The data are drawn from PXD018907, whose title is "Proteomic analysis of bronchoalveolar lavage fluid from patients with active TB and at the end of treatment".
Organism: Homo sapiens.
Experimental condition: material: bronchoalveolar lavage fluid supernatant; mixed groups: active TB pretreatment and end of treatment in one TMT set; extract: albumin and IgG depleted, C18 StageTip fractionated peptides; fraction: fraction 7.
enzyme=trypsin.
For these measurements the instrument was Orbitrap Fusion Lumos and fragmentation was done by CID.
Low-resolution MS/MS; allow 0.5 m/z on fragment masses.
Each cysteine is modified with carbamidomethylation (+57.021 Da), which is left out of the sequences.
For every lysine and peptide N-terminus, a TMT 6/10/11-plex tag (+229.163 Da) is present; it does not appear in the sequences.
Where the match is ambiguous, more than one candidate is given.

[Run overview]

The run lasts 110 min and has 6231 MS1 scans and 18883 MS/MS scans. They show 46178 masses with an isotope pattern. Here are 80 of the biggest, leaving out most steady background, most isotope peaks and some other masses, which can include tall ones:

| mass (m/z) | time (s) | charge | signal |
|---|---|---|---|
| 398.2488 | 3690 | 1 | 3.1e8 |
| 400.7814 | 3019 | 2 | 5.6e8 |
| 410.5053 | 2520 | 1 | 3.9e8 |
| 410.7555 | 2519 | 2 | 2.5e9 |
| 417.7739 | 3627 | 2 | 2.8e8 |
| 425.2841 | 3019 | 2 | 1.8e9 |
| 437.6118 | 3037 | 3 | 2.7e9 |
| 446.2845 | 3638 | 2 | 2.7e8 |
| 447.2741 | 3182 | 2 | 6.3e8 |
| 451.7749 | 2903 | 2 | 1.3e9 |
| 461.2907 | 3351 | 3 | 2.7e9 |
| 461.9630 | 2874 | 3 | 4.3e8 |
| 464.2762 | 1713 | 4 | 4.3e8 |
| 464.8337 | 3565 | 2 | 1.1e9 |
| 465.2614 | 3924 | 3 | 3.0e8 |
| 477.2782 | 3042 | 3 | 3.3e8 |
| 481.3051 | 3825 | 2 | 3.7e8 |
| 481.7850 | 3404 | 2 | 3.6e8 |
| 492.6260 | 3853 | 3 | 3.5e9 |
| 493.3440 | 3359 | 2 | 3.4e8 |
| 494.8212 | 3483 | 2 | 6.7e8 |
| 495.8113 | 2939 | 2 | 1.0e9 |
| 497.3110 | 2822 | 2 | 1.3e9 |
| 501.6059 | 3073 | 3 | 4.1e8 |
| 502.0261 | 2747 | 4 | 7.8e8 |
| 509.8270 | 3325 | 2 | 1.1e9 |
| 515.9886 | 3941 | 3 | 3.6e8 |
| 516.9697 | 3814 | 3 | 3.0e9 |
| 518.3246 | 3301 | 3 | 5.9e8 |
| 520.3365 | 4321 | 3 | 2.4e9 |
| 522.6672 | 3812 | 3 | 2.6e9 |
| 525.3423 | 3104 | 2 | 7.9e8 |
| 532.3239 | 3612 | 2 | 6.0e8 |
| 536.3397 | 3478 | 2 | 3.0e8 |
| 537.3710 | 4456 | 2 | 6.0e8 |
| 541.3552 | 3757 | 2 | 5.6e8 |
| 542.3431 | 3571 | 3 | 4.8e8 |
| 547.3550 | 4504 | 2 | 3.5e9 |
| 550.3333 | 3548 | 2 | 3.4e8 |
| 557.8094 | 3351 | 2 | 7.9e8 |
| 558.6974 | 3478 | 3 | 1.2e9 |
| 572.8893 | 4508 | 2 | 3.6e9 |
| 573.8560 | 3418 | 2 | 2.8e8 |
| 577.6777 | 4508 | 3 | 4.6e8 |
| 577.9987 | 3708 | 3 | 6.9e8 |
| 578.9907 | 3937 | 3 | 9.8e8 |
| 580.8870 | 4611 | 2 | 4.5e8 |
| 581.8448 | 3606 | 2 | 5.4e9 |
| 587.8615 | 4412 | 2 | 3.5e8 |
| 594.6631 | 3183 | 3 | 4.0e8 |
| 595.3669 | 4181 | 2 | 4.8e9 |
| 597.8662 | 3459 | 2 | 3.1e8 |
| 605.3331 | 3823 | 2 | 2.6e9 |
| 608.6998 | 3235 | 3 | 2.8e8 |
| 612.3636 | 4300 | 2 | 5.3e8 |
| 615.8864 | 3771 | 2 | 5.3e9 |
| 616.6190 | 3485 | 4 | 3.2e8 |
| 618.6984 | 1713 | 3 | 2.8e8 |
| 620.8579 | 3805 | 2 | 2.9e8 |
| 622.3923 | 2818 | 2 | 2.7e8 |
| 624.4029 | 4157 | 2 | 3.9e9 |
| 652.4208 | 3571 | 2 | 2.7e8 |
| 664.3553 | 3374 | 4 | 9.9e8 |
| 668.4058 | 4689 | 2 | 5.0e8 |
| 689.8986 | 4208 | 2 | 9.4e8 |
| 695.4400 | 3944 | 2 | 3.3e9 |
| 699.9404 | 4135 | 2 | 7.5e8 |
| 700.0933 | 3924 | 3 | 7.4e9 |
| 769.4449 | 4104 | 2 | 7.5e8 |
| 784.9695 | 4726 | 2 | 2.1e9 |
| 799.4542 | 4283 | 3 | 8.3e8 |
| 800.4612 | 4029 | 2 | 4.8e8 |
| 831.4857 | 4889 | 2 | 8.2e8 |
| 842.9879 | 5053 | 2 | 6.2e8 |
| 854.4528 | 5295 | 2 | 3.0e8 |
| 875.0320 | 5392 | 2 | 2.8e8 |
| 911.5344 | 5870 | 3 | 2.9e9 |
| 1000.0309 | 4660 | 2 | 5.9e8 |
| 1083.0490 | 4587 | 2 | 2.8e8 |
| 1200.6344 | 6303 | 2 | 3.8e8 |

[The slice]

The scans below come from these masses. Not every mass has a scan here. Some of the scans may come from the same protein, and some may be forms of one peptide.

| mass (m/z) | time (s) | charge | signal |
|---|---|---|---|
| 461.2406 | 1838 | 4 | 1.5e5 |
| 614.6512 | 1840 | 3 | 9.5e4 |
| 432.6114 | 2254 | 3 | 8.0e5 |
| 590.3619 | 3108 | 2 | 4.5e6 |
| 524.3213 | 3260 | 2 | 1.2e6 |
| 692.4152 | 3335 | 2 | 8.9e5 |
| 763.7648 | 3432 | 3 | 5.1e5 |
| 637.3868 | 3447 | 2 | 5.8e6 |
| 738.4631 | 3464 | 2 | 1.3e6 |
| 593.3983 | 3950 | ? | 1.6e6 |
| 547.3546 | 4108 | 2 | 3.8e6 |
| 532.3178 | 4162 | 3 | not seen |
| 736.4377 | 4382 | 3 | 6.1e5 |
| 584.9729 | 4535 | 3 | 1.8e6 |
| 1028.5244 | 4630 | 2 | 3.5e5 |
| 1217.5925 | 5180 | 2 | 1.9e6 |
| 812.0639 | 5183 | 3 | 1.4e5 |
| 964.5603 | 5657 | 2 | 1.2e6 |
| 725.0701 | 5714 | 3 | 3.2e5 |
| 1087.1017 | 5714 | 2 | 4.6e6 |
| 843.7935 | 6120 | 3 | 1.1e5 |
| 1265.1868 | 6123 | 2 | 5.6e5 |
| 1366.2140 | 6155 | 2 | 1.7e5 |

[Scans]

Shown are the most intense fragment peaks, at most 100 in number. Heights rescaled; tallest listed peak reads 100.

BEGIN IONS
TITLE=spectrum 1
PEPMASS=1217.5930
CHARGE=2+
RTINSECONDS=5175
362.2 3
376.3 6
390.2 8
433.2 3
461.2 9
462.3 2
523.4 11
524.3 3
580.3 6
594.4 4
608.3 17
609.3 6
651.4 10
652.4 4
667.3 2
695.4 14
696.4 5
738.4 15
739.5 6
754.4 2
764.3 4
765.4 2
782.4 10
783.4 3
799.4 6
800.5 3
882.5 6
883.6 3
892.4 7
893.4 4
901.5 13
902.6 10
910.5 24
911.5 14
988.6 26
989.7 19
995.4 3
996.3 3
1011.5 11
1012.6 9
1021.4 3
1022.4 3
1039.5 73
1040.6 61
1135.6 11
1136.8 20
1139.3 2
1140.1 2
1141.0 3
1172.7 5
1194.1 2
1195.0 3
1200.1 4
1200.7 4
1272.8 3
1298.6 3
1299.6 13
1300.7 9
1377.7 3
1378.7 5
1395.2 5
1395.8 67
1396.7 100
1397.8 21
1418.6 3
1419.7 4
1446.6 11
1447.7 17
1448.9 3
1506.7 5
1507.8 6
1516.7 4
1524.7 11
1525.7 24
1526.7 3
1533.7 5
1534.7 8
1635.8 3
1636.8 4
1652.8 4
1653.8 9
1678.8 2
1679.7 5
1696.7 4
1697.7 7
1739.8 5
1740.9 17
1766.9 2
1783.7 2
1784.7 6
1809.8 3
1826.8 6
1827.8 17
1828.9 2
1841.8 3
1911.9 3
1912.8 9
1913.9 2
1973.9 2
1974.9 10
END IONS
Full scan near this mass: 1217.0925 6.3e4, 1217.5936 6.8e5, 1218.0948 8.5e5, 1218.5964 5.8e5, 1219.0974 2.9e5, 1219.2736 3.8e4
Assignment: CAFSSQEPYFSYSGAFK
Confidence in the match: almost certain, 99%
Protein: Lactotransferrin (LTF, P02788)
Fragment assignments: 376.3 [y1]; 523.4 [y2]; 594.4 [y3]; 651.4 [y4]; 738.4 [y5]; 901.5 [y6]; 988.6 [y7]; 1135.6 [y8]; 1298.6 [y9]; 1395.8 [y10]; 1524.7 [y11]; 1652.8 [y12]; 1826.8 [y14]; 390.2 [b1]; 461.2 [b2]; 608.3 [b3]; 695.4 [b4]; 782.4 [b5]; 910.5 [b6]; 1039.5 [b7]; 1299.6 [b9]; 1446.6 [b10]; 1533.7 [b11]; 1696.7 [b12]; 1783.7 [b13]; 1911.9 [b15]; 1377.7 [y10-H2O]; 1378.7 [y10-NH3]; 1506.7 [y11-H2O]; 1507.8 [y11-NH3]; 1635.8 [y12-NH3]; 1809.8 [y14-NH3]; 764.3 [b5-H2O]; 892.4 [b6-H2O]; 1021.4 [b7-H2O]; 1516.7 [b11-NH3]; 1678.8 [b12-H2O]; 1679.7 [b12-NH3]; 1766.9 [b13-NH3]; 362.2 [a1]; 433.2 [a2]; 580.3 [a3]; 667.3 [a4]; 754.4 [a5]; 882.5 [a6]; 1011.5 [a7]; 462.3 [b2 iso1]; 524.3 [y2 iso1]; 609.3 [b3 iso1]; 652.4 [y4 iso1]; 696.4 [b4 iso1]; 739.5 [y5 iso1]; 783.4 [b5 iso1]; 911.5 [b6 iso1]; 989.7 [y7 iso1]; 1040.6 [b7 iso1]; 1300.7 [b9 iso1]

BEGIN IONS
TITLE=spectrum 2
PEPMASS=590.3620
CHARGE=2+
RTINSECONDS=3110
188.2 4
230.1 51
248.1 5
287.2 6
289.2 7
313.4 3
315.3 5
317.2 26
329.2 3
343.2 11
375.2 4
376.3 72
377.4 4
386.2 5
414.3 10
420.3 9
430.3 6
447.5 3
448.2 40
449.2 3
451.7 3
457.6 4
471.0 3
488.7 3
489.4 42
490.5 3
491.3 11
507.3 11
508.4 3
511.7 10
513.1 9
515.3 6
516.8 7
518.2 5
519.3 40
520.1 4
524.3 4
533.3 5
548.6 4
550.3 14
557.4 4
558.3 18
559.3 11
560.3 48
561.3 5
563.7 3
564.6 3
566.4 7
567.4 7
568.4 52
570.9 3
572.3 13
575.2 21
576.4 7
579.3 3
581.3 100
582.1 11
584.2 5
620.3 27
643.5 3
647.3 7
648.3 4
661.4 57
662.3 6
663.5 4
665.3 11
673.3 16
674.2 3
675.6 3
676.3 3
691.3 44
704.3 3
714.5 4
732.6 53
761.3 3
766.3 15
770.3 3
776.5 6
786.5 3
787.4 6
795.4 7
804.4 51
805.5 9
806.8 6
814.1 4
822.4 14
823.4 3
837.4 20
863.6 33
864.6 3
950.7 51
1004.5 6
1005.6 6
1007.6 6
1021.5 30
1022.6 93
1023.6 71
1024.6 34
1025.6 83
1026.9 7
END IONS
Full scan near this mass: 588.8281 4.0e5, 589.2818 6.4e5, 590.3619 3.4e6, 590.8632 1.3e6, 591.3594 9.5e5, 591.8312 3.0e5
Assignment: SMATAIK
Confidence in the match: almost certain, 99%
Protein: Prominin-1 (PROM1, O43490)
Fragment assignments: 376.3 [y1]; 489.4 [y2]; 560.3 [y3]; 661.4 [y4]; 732.6 [y5]; 863.6 [y6]; 317.2 [b1]; 448.2 [b2]; 519.3 [b3]; 620.3 [b4]; 691.3 [b5]; 804.4 [b6]; 643.5 [y4-H2O]; 714.5 [y5-H2O]; 430.3 [b2-H2O]; 673.3 [b5-H2O]; 786.5 [b6-H2O]; 289.2 [a1]; 420.3 [a2]; 491.3 [a3]; 776.5 [a6]; 581.3 [prec-H2O++]; 377.4 [y1 iso1]; 449.2 [b2 iso1]; 490.5 [y2 iso1]; 561.3 [y3 iso1]; 662.3 [y4 iso1]; 674.2 [b5-H2O iso1]; 805.5 [b6 iso1]; 864.6 [y6 iso1]

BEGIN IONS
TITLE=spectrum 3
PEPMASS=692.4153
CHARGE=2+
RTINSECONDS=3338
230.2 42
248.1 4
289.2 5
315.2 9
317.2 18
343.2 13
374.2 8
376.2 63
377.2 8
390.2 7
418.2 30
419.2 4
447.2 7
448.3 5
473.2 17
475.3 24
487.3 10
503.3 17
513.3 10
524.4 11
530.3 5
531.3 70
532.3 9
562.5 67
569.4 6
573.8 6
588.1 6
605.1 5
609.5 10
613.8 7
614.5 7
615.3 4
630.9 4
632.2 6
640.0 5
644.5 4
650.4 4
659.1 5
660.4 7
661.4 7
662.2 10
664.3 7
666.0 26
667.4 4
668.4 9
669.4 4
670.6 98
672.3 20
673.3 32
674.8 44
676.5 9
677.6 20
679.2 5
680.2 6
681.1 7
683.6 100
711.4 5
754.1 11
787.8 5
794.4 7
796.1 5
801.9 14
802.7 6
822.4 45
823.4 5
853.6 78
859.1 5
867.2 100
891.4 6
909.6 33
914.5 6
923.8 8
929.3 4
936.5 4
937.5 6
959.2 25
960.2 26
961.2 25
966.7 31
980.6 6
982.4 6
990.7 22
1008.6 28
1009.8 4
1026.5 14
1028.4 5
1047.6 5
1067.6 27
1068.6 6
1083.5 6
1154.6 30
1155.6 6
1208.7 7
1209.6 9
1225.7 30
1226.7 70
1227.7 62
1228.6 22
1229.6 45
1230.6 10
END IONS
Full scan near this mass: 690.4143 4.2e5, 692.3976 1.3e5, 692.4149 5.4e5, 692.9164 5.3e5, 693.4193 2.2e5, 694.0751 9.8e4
Assignment: STLYQSVK
Confidence in the match: almost certain, 99%
Protein: Prominin-1 (PROM1, O43490)
Fragment assignments: 376.2 [y1]; 475.3 [y2]; 562.5 [y3]; 853.6 [y5]; 966.7 [y6]; 1067.6 [y7]; 317.2 [b1]; 418.2 [b2]; 531.3 [b3]; 822.4 [b5]; 909.6 [b6]; 1008.6 [b7]; 513.3 [b3-H2O]; 676.5 [b4-H2O]; 891.4 [b6-H2O]; 289.2 [a1]; 390.2 [a2]; 503.3 [a3]; 980.6 [a7]; 683.6 [prec-H2O++]; 377.2 [y1 iso1]; 419.2 [b2 iso1]; 532.3 [b3 iso1]; 823.4 [b5 iso1]; 1068.6 [y7 iso1]

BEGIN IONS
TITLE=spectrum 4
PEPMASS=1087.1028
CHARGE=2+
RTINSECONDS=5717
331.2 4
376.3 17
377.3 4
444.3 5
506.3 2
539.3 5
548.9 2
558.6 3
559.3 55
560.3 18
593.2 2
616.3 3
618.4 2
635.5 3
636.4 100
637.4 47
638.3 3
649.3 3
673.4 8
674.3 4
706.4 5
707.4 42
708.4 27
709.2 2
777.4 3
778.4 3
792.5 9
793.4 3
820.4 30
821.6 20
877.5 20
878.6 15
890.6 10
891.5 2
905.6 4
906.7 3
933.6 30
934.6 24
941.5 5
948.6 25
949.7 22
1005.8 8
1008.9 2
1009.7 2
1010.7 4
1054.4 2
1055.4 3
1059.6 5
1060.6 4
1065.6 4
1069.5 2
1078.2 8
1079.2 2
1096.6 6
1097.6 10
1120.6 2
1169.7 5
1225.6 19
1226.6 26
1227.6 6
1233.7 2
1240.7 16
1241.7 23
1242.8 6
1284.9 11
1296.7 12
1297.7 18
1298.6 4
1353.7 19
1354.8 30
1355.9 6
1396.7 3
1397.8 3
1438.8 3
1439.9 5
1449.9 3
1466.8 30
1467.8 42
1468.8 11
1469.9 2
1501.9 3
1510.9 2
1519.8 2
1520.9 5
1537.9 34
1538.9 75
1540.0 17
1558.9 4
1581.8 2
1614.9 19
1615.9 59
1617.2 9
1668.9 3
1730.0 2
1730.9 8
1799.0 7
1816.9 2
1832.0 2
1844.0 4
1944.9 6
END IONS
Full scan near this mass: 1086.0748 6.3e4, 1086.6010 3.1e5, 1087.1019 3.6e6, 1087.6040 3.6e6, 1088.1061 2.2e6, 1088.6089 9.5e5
Assignment: TLDGGFIYEAGLAPYK
Confidence in the match: almost certain, 99%
Protein: Lactotransferrin (LTF, P02788)
Fragment assignments: 376.3 [y1]; 539.3 [y2]; 636.4 [y3]; 707.4 [y4]; 877.5 [y6]; 948.6 [y7]; 1240.7 [y9]; 1614.9 [y13]; 1730.0 [y14]; 331.2 [b1]; 444.3 [b2]; 559.3 [b3]; 616.3 [b4]; 673.4 [b5]; 933.6 [b7]; 1096.6 [b8]; 1225.6 [b9]; 1296.7 [b10]; 1466.8 [b12]; 1537.9 [b13]; 618.4 [y3-H2O]; 1059.6 [y8-H2O]; 1519.8 [b13-H2O]; 792.5 [a6]; 905.6 [a7]; 1438.8 [a12]; 820.4 [b6 or y5]; 1353.7 [y10 or b11]; 1078.2 [prec-H2O++]; 377.3 [y1 iso1]; 560.3 [b3 iso1]; 637.4 [y3 iso1]; 674.3 [b5 iso1]

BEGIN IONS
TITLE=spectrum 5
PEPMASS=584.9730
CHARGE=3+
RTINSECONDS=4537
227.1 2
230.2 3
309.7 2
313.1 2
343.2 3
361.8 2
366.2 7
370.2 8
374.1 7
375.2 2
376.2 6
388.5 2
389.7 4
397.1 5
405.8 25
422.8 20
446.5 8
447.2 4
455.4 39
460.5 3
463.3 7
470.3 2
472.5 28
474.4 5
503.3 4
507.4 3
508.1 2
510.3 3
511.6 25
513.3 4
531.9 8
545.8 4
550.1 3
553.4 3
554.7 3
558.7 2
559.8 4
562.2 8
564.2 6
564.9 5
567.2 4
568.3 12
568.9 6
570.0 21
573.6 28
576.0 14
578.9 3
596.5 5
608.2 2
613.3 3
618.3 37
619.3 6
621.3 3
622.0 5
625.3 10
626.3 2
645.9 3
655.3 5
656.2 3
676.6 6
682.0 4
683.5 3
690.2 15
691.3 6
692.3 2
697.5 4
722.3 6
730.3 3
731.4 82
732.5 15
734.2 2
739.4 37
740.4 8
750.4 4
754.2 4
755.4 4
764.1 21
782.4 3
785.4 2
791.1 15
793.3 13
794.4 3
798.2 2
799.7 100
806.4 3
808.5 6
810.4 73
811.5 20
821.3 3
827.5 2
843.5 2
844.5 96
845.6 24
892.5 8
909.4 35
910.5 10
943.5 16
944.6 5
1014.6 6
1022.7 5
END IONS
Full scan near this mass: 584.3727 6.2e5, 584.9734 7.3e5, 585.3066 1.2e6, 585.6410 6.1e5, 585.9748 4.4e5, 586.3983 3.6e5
Assignment: ICDLLVANNHFAH
Confidence in the match: almost certain, 99%
Protein: Inter-alpha-trypsin inhibitor heavy chain H1 (ITIH1, P19827)
Fragment assignments: 227.1 [y2]; 374.1 [y3]; 625.3 [y5]; 739.4 [y6]; 370.2 [y6++]; 810.4 [y7]; 405.8 [y7++]; 909.4 [y8]; 455.4 [y8++]; 511.6 [y9++]; 568.3 [y10++]; 343.2 [b1]; 503.3 [b2]; 618.3 [b3]; 731.4 [b4]; 844.5 [b5]; 422.8 [b5++]; 943.5 [b6]; 472.5 [b6++]; 1014.6 [b7]; 690.2 [b10++]; 764.1 [b11++]; 799.7 [b12++]; 375.2 [y3 iso1]; 619.3 [b3 iso1]; 626.3 [y5 iso1]; 732.5 [b4 iso1]; 740.4 [y6 iso1]; 811.5 [y7 iso1]; 845.6 [b5 iso1]; 910.5 [y8 iso1]; 944.6 [b6 iso1]

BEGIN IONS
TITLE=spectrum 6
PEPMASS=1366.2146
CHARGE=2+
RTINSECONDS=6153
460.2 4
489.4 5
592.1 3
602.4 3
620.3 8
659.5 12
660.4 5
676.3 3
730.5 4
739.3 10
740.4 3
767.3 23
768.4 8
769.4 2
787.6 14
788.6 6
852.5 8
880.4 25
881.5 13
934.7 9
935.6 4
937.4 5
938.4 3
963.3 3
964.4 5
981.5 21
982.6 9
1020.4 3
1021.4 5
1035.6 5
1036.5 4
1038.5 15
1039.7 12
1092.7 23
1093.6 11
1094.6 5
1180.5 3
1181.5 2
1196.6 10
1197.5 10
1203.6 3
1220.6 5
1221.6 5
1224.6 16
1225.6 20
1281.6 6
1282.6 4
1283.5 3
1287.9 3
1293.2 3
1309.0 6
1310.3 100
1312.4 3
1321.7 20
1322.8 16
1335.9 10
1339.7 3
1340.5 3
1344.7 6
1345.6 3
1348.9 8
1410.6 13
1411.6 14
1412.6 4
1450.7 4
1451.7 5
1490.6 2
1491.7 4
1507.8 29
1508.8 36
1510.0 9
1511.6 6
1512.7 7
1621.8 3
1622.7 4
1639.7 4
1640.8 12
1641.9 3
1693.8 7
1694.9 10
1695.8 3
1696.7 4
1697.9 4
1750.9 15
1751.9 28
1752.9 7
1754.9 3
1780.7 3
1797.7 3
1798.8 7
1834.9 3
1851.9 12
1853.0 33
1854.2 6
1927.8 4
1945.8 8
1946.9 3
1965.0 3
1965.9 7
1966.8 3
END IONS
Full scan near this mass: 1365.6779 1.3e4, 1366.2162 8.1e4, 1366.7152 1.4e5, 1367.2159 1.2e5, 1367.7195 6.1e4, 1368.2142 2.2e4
Assignment: TECFITGWGETQGTFGAGLLK
Confidence in the match: almost certain, 99%
Protein: Plasminogen (PLG, P00747)
Fragment assignments: 489.4 [y2]; 602.4 [y3]; 659.5 [y4]; 730.5 [y5]; 787.6 [y6]; 934.7 [y7]; 1035.6 [y8]; 1092.7 [y9]; 1220.6 [y10]; 1321.7 [y11]; 1507.8 [y13]; 1693.8 [y14]; 1750.9 [y15]; 1851.9 [y16]; 1965.0 [y17]; 460.2 [b2]; 620.3 [b3]; 767.3 [b4]; 880.4 [b5]; 981.5 [b6]; 1038.5 [b7]; 1224.6 [b8]; 1281.6 [b9]; 1410.6 [b10]; 1511.6 [b11]; 1639.7 [b12]; 1696.7 [b13]; 1797.7 [b14]; 1203.6 [y10-NH3]; 1834.9 [y16-NH3]; 1621.8 [b12-H2O]; 1622.7 [b12-NH3]; 1927.8 [b15-NH3]; 739.3 [a4]; 852.5 [a5]; 1196.6 [a8]; 660.4 [y4 iso1]; 768.4 [b4 iso1]; 788.6 [y6 iso1]; 881.5 [b5 iso1]; 935.6 [y7 iso1]; 982.6 [b6 iso1]; 1036.5 [y8 iso1]; 1093.6 [y9 iso1]; 1282.6 [b9 iso1]; 1322.8 [y11 iso1]; 1411.6 [b10 iso1]; 1697.9 [b13 iso1]

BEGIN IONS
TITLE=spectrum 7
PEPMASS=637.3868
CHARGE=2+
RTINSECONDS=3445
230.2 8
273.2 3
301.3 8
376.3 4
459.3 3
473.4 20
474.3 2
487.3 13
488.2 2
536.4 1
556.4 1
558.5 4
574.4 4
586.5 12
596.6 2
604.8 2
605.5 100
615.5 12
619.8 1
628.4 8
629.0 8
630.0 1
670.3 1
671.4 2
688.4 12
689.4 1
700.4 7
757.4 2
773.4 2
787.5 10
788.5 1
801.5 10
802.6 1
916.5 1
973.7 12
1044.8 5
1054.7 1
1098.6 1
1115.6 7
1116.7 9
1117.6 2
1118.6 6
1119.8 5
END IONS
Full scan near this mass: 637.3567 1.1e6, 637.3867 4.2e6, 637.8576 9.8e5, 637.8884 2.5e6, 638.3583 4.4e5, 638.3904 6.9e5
Assignment: AWVNTPK
Confidence in the match: almost certain, 99%
Protein: Peroxiredoxin-1 (PRDX1, Q06830)
Fragment assignments: 376.3 [y1]; 473.4 [y2]; 574.4 [y3]; 688.4 [y4]; 787.5 [y5]; 973.7 [y6]; 301.3 [b1]; 487.3 [b2]; 586.5 [b3]; 700.4 [b4]; 801.5 [b5]; 273.2 [a1]; 459.3 [a2]; 558.5 [a3]; 628.4 [prec-H2O++]; 474.3 [y2 iso1]; 488.2 [b2 iso1]; 689.4 [y4 iso1]; 788.5 [y5 iso1]; 802.6 [b5 iso1]

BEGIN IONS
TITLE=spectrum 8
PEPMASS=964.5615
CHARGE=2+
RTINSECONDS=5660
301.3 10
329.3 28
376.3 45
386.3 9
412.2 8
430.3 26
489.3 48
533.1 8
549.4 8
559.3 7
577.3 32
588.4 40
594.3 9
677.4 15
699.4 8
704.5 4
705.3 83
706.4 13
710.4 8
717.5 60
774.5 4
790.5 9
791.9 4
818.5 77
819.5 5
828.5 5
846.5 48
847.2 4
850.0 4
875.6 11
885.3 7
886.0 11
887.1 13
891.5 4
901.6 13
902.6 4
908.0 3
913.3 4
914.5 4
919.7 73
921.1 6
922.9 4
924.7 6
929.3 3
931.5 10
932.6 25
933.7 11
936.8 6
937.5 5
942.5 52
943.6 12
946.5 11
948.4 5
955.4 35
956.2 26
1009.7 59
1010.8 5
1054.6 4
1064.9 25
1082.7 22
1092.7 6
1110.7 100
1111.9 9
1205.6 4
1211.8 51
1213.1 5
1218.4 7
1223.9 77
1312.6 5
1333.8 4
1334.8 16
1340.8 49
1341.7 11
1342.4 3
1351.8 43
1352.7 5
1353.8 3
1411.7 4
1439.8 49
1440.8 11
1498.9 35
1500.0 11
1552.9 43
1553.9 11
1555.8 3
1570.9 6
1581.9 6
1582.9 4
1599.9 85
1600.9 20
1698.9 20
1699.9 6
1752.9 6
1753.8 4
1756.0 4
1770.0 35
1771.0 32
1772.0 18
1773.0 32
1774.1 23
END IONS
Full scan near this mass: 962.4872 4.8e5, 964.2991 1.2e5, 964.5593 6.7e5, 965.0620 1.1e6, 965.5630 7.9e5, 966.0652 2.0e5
Assignment: VTFQLTYEEVLK
Confidence in the match: almost certain, 99%
Protein: Inter-alpha-trypsin inhibitor heavy chain H1 (ITIH1, P19827)
Fragment assignments: 376.3 [y1]; 489.3 [y2]; 588.4 [y3]; 717.5 [y4]; 846.5 [y5]; 1009.7 [y6]; 1110.7 [y7]; 1223.9 [y8]; 1351.8 [y9]; 1498.9 [y10]; 1599.9 [y11]; 329.3 [b1]; 430.3 [b2]; 577.3 [b3]; 705.3 [b4]; 818.5 [b5]; 919.7 [b6]; 1082.7 [b7]; 1211.8 [b8]; 1340.8 [b9]; 1439.8 [b10]; 1552.9 [b11]; 699.4 [y4-H2O]; 828.5 [y5-H2O]; 1092.7 [y7-H2O]; 1333.8 [y9-H2O]; 1334.8 [y9-NH3]; 1581.9 [y11-H2O]; 412.2 [b2-H2O]; 559.3 [b3-H2O]; 901.6 [b6-H2O]; 301.3 [a1]; 549.4 [a3]; 677.4 [a4]; 790.5 [a5]; 891.5 [a6]; 1054.6 [a7]; 1312.6 [a9]; 1411.7 [a10]; 955.4 [prec-H2O++]; 706.4 [b4 iso1]; 819.5 [b5 iso1]; 1010.8 [y6 iso1]; 1111.9 [y7 iso1]; 1341.7 [b9 iso1]; 1352.7 [y9 iso1]; 1440.8 [b10 iso1]; 1500.0 [y10 iso1]; 1553.9 [b11 iso1]; 1600.9 [y11 iso1]

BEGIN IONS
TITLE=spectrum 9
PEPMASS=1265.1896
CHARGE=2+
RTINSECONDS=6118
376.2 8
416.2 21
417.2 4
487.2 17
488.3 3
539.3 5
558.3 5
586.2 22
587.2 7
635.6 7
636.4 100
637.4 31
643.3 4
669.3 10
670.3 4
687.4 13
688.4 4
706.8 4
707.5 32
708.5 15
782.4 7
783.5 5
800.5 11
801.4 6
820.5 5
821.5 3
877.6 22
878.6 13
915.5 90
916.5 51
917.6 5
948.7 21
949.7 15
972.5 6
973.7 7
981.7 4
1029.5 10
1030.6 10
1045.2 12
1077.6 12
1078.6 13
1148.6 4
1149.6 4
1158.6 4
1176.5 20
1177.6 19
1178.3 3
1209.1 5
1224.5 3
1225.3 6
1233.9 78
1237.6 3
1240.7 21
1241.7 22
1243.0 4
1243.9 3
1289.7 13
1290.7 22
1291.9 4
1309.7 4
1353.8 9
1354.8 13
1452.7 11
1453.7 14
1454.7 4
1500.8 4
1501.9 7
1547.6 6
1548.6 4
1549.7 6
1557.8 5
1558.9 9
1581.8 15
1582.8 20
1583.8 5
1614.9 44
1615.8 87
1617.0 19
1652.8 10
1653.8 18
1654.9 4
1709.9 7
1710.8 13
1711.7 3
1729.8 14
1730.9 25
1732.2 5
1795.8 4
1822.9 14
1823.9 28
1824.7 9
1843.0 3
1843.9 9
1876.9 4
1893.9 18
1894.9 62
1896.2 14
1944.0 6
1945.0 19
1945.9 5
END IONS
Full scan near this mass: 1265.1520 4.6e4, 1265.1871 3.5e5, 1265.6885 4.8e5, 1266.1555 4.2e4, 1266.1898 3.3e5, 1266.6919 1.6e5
Against scan 4, this peptide measures about 356.17 Da heavier. Shared peaks include scan 4's y2, y3, y4, y6, y7, y9, y13 and y14. Shifted by that mass: scan 4's b1 to 687.4 (b5 here), b2 to 800.5 (b6 here), b3 to 915.5 (b7 here), b4 to 972.5 (b8 here), b5 to 1029.5 (b9 here).
Assignment: ADAVTLDGGFIYEAGLAPYK
Confidence in the match: almost certain, 99%
Protein: Lactotransferrin (LTF, P02788)
Fragment assignments: 376.2 [y1]; 539.3 [y2]; 636.4 [y3]; 707.5 [y4]; 820.5 [y5]; 877.6 [y6]; 948.7 [y7]; 1077.6 [y8]; 1240.7 [y9]; 1353.8 [y10]; 1500.8 [y11]; 1557.8 [y12]; 1614.9 [y13]; 1729.8 [y14]; 1843.0 [y15]; 1944.0 [y16]; 416.2 [b2]; 487.2 [b3]; 586.2 [b4]; 687.4 [b5]; 800.5 [b6]; 915.5 [b7]; 972.5 [b8]; 1029.5 [b9]; 1176.5 [b10]; 1289.7 [b11]; 1452.7 [b12]; 1581.8 [b13]; 1652.8 [b14]; 1709.9 [b15]; 1822.9 [b16]; 1893.9 [b17]; 669.3 [b5-H2O]; 782.4 [b6-H2O]; 1158.6 [b10-H2O]; 1876.9 [b17-NH3]; 558.3 [a4]; 1148.6 [a10]; 417.2 [b2 iso1]; 488.3 [b3 iso1]; 587.2 [b4 iso1]; 637.4 [y3 iso1]; 688.4 [b5 iso1]; 708.5 [y4 iso1]; 801.4 [b6 iso1]; 821.5 [y5 iso1]; 878.6 [y6 iso1]; 916.5 [b7 iso1]; 949.7 [y7 iso1]; 1177.6 [b10 iso1]

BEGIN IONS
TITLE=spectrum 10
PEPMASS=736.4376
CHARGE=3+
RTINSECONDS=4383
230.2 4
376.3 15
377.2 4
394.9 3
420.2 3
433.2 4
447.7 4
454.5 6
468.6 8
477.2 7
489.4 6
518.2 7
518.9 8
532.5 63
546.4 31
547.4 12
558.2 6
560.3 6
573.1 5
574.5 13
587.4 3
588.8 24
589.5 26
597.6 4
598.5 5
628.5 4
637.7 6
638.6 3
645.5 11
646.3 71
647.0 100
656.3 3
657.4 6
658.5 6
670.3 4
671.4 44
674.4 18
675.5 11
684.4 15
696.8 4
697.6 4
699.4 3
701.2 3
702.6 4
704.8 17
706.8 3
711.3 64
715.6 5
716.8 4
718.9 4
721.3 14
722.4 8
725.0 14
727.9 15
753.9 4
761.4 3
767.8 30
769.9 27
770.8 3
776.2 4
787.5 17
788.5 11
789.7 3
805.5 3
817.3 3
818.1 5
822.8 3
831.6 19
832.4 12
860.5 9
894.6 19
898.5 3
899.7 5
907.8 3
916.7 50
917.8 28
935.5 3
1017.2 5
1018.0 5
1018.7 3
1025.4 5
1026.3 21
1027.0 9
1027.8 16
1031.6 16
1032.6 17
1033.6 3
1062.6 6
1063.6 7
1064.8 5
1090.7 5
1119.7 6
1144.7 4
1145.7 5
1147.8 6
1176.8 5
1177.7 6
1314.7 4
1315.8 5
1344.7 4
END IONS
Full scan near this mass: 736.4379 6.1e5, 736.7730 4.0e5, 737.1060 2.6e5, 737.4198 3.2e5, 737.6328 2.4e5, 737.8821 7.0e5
Assignment: KGGSFQLN[Deamidated]ELQGLK
Confidence in the match: highly likely, 95%
Protein: Lactotransferrin (LTF, P02788)
Fragment assignments: 376.3 [y1]; 489.4 [y2]; 546.4 [y3]; 674.4 [y4]; 787.5 [y5]; 1031.6 [y7]; 1144.7 [y8]; 753.9 [y11++]; 587.4 [b1]; 935.5 [b5]; 468.6 [b5++]; 1063.6 [b6]; 532.5 [b6++]; 1176.8 [b7]; 588.8 [b7++]; 646.3 [b8++]; 711.3 [b9++]; 767.8 [b10++]; 831.6 [b11++]; 657.4 [y4-NH3]; 898.5 [y6-H2O]; 684.4 [b3-NH3]; 916.7 [b13++ or y6]; 377.2 [y1 iso1]; 547.4 [y3 iso1]

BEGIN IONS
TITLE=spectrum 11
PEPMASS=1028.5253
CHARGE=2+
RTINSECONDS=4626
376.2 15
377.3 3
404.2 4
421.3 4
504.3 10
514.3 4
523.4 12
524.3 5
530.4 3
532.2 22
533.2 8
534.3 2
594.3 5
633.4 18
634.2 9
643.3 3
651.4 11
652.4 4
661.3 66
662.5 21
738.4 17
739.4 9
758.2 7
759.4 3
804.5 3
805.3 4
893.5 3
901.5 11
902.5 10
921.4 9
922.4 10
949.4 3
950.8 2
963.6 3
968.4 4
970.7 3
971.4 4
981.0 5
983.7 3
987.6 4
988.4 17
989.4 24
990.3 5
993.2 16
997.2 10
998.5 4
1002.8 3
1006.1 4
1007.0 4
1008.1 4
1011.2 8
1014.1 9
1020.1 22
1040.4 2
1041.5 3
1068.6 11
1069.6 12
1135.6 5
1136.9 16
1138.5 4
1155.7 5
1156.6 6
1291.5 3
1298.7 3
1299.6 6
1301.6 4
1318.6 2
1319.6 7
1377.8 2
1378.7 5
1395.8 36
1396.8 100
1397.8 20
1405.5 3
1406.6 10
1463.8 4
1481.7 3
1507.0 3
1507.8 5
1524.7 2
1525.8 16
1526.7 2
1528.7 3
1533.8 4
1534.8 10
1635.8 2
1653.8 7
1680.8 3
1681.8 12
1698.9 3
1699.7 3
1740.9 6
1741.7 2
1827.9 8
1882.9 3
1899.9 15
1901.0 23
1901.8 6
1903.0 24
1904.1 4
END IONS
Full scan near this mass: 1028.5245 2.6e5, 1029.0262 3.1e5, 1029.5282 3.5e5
Against scan 1, this peptide measures about 378.14 Da lighter. The peaks in common include scan 1's y4, y5, y6, y7, y8, y9, y10 and y11. Shifted by that mass: that scan's b5 to 404.2 (b2 here), b6 to 532.2 (b3 here), b7 to 661.3 (b4 here), b9 to 921.4 (b6 here), b10 to 1068.6 (b7 here).
Assignment: SSQEPYFSYSGAFK
Confidence in the match: almost certain, 99%
Protein: Lactotransferrin (LTF, P02788)
Fragment assignments: 523.4 [y2]; 594.3 [y3]; 651.4 [y4]; 738.4 [y5]; 901.5 [y6]; 988.4 [y7]; 1135.6 [y8]; 1298.7 [y9]; 1395.8 [y10]; 1524.7 [y11]; 404.2 [b2]; 532.2 [b3]; 661.3 [b4]; 921.4 [b6]; 1068.6 [b7]; 1155.7 [b8]; 1318.6 [b9]; 1405.5 [b10]; 1533.8 [b12]; 1680.8 [b13]; 971.4 [y7-NH3]; 1378.7 [y10-NH3]; 1507.8 [y11-NH3]; 1635.8 [y12-NH3]; 514.3 [b3-H2O]; 643.3 [b4-H2O]; 1138.5 [b8-NH3]; 1301.6 [b9-NH3]; 504.3 [a3]; 893.5 [a6]; 376.2 [y1 or a2]; 633.4 [a4 or y4-H2O]; 524.3 [y2 iso1]; 533.2 [b3 iso1]; 652.4 [y4 iso1]; 662.5 [b4 iso1]; 739.4 [y5 iso1]

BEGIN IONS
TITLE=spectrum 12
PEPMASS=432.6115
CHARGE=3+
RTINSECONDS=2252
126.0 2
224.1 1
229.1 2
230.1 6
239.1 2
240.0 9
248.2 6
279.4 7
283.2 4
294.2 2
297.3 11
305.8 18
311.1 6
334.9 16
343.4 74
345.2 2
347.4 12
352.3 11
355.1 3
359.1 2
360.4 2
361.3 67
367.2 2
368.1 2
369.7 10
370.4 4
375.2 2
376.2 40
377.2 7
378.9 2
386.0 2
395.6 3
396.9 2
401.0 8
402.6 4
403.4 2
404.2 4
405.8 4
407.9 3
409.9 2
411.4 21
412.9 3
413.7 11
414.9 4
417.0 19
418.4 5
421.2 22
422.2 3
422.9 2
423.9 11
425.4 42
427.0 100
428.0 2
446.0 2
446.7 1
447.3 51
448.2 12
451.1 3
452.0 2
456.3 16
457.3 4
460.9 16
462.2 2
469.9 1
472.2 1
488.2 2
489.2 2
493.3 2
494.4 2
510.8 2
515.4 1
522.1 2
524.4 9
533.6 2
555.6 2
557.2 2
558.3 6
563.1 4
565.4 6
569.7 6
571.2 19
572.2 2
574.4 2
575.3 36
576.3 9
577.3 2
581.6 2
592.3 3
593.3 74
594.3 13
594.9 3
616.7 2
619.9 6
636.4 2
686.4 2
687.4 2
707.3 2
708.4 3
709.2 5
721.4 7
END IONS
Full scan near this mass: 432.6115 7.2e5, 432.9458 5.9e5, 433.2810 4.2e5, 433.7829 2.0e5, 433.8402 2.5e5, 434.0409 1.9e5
Assignment: LLHQQAK
Confidence in the match: almost certain, 99%
Protein: Lactotransferrin (LTF, P02788)
Fragment assignments: 376.2 [y1]; 447.3 [y2]; 575.3 [y3]; 421.2 [y5++]; 343.4 [b1]; 456.3 [b2]; 593.3 [b3]; 297.3 [b3++]; 721.4 [b4]; 361.3 [b4++]; 425.4 [b5++]; 460.9 [b6++]; 558.3 [y3-NH3]; 565.4 [a3]; 352.3 [y4++ or b4-H2O++]; 377.2 [y1 iso1]; 448.2 [y2 iso1]; 457.3 [b2 iso1]; 576.3 [y3 iso1]; 594.3 [b3 iso1]

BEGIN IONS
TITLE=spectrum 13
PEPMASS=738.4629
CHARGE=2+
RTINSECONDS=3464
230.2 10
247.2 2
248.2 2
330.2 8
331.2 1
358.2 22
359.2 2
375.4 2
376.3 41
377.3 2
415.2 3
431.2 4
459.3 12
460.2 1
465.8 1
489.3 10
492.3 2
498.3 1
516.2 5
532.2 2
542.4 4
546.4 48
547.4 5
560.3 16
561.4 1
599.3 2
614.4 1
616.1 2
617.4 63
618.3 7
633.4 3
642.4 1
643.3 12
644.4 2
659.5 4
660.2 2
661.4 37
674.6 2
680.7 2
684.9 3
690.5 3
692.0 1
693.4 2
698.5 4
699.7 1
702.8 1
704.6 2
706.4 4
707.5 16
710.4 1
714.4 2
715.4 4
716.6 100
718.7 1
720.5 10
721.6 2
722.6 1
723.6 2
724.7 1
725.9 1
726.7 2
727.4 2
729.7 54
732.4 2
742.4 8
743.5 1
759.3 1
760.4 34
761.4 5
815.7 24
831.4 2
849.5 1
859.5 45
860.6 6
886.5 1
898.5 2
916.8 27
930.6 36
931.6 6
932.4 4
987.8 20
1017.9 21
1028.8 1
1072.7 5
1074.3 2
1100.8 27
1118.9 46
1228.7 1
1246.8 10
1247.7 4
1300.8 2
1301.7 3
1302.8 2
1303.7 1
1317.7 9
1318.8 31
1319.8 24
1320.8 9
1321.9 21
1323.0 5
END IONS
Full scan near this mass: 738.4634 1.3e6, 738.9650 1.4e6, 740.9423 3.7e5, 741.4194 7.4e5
Assignment: QTTTVVAGIK
Confidence in the match: almost certain, 99%
Protein: Prominin-1 (PROM1, O43490)
Fragment assignments: 376.3 [y1]; 489.3 [y2]; 546.4 [y3]; 617.4 [y4]; 716.6 [y5]; 815.7 [y6]; 916.8 [y7]; 1118.9 [y9]; 358.2 [b1]; 459.3 [b2]; 560.3 [b3]; 661.4 [b4]; 760.4 [b5]; 859.5 [b6]; 930.6 [b7]; 987.8 [b8]; 698.5 [y5-H2O]; 542.4 [b3-H2O]; 643.3 [b4-H2O]; 742.4 [b5-H2O]; 330.2 [a1]; 431.2 [a2]; 532.2 [a3]; 633.4 [a4]; 1072.7 [a9]; 1100.8 [b9 or y9-H2O]; 729.7 [prec-H2O++]; 377.3 [y1 iso1]; 460.2 [b2 iso1]; 547.4 [y3 iso1]; 561.4 [b3 iso1]; 618.3 [y4 iso1]; 699.7 [y5-H2O iso1]; 761.4 [b5 iso1]; 860.6 [b6 iso1]; 931.6 [b7 iso1]

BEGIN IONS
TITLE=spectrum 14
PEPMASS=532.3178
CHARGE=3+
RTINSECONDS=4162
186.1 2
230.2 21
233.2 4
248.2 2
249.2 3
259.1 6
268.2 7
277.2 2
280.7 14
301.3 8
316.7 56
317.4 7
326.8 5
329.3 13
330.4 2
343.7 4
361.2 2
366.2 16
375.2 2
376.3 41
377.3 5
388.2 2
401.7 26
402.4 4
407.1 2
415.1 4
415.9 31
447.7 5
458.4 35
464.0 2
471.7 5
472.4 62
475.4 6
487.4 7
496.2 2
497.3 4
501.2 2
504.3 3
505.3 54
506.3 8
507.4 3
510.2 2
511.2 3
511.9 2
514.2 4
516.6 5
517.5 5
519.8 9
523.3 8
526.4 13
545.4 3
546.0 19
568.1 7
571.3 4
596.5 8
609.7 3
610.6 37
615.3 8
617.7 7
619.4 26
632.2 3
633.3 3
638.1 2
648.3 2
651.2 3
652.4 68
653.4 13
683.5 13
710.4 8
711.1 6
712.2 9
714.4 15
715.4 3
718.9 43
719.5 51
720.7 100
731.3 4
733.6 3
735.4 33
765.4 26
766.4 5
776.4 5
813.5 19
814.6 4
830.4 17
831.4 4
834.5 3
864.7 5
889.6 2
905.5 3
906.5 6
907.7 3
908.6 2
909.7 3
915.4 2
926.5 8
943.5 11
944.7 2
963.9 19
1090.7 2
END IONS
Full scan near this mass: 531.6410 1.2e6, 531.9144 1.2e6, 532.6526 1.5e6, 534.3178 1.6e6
Assignment: MRDVVLFEK
Confidence in the match: almost certain, 99%
Protein: Plasminogen (PLG, P00747) (or a close relative)
Fragment assignments: 376.3 [y1]; 505.3 [y2]; 652.4 [y3]; 765.4 [y4]; 361.2 [b1]; 316.7 [b3++]; 731.3 [b4]; 366.2 [b4++]; 830.4 [b5]; 415.9 [b5++]; 943.5 [b6]; 472.4 [b6++]; 1090.7 [b7]; 546.0 [b7++]; 610.6 [b8++]; 615.3 [b3-NH3]; 714.4 [b4-NH3]; 813.5 [b5-NH3]; 526.4 [prec-H2O+++]; 377.3 [y1 iso1]; 506.3 [y2 iso1]; 653.4 [y3 iso1]; 715.4 [b4-NH3 iso1]; 766.4 [y4 iso1]; 814.6 [b5-NH3 iso1]; 831.4 [b5 iso1]; 944.7 [b6 iso1]

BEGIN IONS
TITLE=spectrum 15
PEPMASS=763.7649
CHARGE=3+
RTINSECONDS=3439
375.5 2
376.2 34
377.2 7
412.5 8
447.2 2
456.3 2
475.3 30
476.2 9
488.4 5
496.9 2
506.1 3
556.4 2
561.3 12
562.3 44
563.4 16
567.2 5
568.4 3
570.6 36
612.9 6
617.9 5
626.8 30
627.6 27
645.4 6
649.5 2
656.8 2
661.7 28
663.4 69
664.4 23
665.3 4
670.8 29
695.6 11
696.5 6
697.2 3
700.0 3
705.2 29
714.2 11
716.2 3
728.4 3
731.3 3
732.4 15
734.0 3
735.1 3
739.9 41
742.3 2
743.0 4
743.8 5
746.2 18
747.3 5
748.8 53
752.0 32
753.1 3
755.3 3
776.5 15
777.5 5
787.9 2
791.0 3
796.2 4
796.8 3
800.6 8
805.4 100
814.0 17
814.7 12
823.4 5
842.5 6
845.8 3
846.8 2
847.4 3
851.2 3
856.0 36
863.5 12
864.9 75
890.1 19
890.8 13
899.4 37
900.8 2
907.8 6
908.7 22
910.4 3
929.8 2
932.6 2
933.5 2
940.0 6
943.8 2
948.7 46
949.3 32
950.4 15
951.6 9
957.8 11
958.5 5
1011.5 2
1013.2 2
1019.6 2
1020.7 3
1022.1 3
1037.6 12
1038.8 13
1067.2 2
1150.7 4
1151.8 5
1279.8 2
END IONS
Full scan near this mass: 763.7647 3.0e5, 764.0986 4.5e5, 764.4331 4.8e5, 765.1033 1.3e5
Assignment: SLHQQSTQLSSSLTSVK
Confidence in the match: almost certain, 99%
Protein: Prominin-1 (PROM1, O43490)
Fragment assignments: 376.2 [y1]; 475.3 [y2]; 562.3 [y3]; 663.4 [y4]; 776.5 [y5]; 863.5 [y6]; 1037.6 [y8]; 1150.7 [y9]; 734.0 [y12++]; 823.4 [b5]; 910.4 [b6]; 1011.5 [b7]; 570.6 [b8++]; 626.8 [b9++]; 670.8 [b10++]; 714.2 [b11++]; 814.0 [b13++]; 864.9 [b14++]; 957.8 [b16++]; 932.6 [y7-H2O]; 561.3 [b8-H2O++]; 948.7 [b16-H2O++]; 377.2 [y1 iso1]; 476.2 [y2 iso1]; 563.4 [y3 iso1]; 664.4 [y4 iso1]; 777.5 [y5 iso1]

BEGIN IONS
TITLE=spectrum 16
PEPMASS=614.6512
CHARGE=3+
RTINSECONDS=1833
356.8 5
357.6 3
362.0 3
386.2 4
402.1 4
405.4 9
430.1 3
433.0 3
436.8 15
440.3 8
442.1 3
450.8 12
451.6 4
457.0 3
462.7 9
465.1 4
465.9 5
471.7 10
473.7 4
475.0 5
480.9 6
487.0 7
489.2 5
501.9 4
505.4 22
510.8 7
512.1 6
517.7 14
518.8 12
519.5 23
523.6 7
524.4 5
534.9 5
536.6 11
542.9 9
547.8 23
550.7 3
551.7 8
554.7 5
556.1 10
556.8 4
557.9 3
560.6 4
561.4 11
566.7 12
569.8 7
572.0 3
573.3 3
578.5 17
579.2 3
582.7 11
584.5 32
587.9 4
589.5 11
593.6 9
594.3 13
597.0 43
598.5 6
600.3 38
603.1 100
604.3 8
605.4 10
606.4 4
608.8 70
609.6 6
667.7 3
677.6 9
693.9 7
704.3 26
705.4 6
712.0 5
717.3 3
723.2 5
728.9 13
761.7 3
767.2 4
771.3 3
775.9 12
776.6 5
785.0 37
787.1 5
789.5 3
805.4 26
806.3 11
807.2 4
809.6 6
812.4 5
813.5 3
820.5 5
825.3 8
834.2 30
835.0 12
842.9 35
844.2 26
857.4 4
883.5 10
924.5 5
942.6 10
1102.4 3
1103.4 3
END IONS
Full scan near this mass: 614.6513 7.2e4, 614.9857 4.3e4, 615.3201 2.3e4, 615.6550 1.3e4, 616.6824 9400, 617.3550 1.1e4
Assignment: RAPWCHTTNSQVR
Confidence in the match: almost certain, 99%
Protein: Plasminogen (PLG, P00747)
Fragment assignments: 489.2 [y4]; 603.1 [y5]; 704.3 [y6]; 805.4 [y7]; 942.6 [y8]; 471.7 [y8++]; 1102.4 [y9]; 551.7 [y9++]; 728.9 [y12++]; 386.2 [b1]; 450.8 [b5++]; 519.5 [b6++]; 677.6 [b9++]; 785.0 [b11++]; 440.3 [b2-NH3]; 883.5 [b5-NH3]; 775.9 [b11-H2O++]; 462.7 [y11+++ or y8-H2O++]; 608.8 [prec-H2O+++]; 705.4 [y6 iso1]; 806.3 [y7 iso1]

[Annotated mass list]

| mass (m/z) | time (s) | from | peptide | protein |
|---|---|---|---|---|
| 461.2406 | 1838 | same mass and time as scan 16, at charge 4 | RAPWCHTTNSQVR | PLG |
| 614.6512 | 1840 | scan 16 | RAPWCHTTNSQVR | PLG |
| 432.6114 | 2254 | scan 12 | LLHQQAK | LTF |
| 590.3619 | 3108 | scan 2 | SMATAIK | PROM1 |
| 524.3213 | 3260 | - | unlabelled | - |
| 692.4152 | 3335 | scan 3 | STLYQSVK | PROM1 |
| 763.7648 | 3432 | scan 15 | SLHQQSTQLSSSLTSVK | PROM1 |
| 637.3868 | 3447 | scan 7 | AWVNTPK | PRDX1 |
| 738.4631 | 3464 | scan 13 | QTTTVVAGIK | PROM1 |
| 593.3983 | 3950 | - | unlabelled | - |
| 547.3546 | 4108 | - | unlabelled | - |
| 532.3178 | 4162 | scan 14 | MRDVVLFEK | PLG (or a close relative) |
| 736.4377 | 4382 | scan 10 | KGGSFQLN[Deamidated]ELQGLK | LTF |
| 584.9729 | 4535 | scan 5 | ICDLLVANNHFAH | ITIH1 |
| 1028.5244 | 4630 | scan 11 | SSQEPYFSYSGAFK | LTF |
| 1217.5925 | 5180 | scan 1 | CAFSSQEPYFSYSGAFK | LTF |
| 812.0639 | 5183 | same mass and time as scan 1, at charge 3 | CAFSSQEPYFSYSGAFK | LTF |
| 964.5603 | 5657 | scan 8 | VTFQLTYEEVLK | ITIH1 |
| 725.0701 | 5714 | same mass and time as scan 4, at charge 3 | TLDGGFIYEAGLAPYK | LTF |
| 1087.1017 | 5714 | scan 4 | TLDGGFIYEAGLAPYK | LTF |
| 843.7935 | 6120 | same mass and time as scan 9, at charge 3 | ADAVTLDGGFIYEAGLAPYK | LTF |
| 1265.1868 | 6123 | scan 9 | ADAVTLDGGFIYEAGLAPYK | LTF |
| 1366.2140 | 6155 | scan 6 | TECFITGWGETQGTFGAGLLK | PLG |

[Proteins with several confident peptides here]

- Scans 1, 4, 9, 10, 11 and 12: 6 peptides of Lactotransferrin (LTF, P02788). These scans cover residues 73-92, 119-132, 200-216 and 632-638 of its 710 residues.
- Scans 2, 3, 13 and 15: 4 peptides of Prominin-1 (PROM1, O43490). These scans cover residues 258-264, 279-295, 374-383 and 693-700 of its 865 residues.
- Scans 5 and 8: 2 peptides of Inter-alpha-trypsin inhibitor heavy chain H1 (ITIH1, P19827). These scans cover residues 158-169 and 267-279 of its 911 residues.
- Scans 6, 14 and 16: 3 peptides of Plasminogen (PLG, P00747). These scans cover residues 88-96, 331-343 and 697-717 of its 810 residues. 1 of the peptides could also come from a close relative.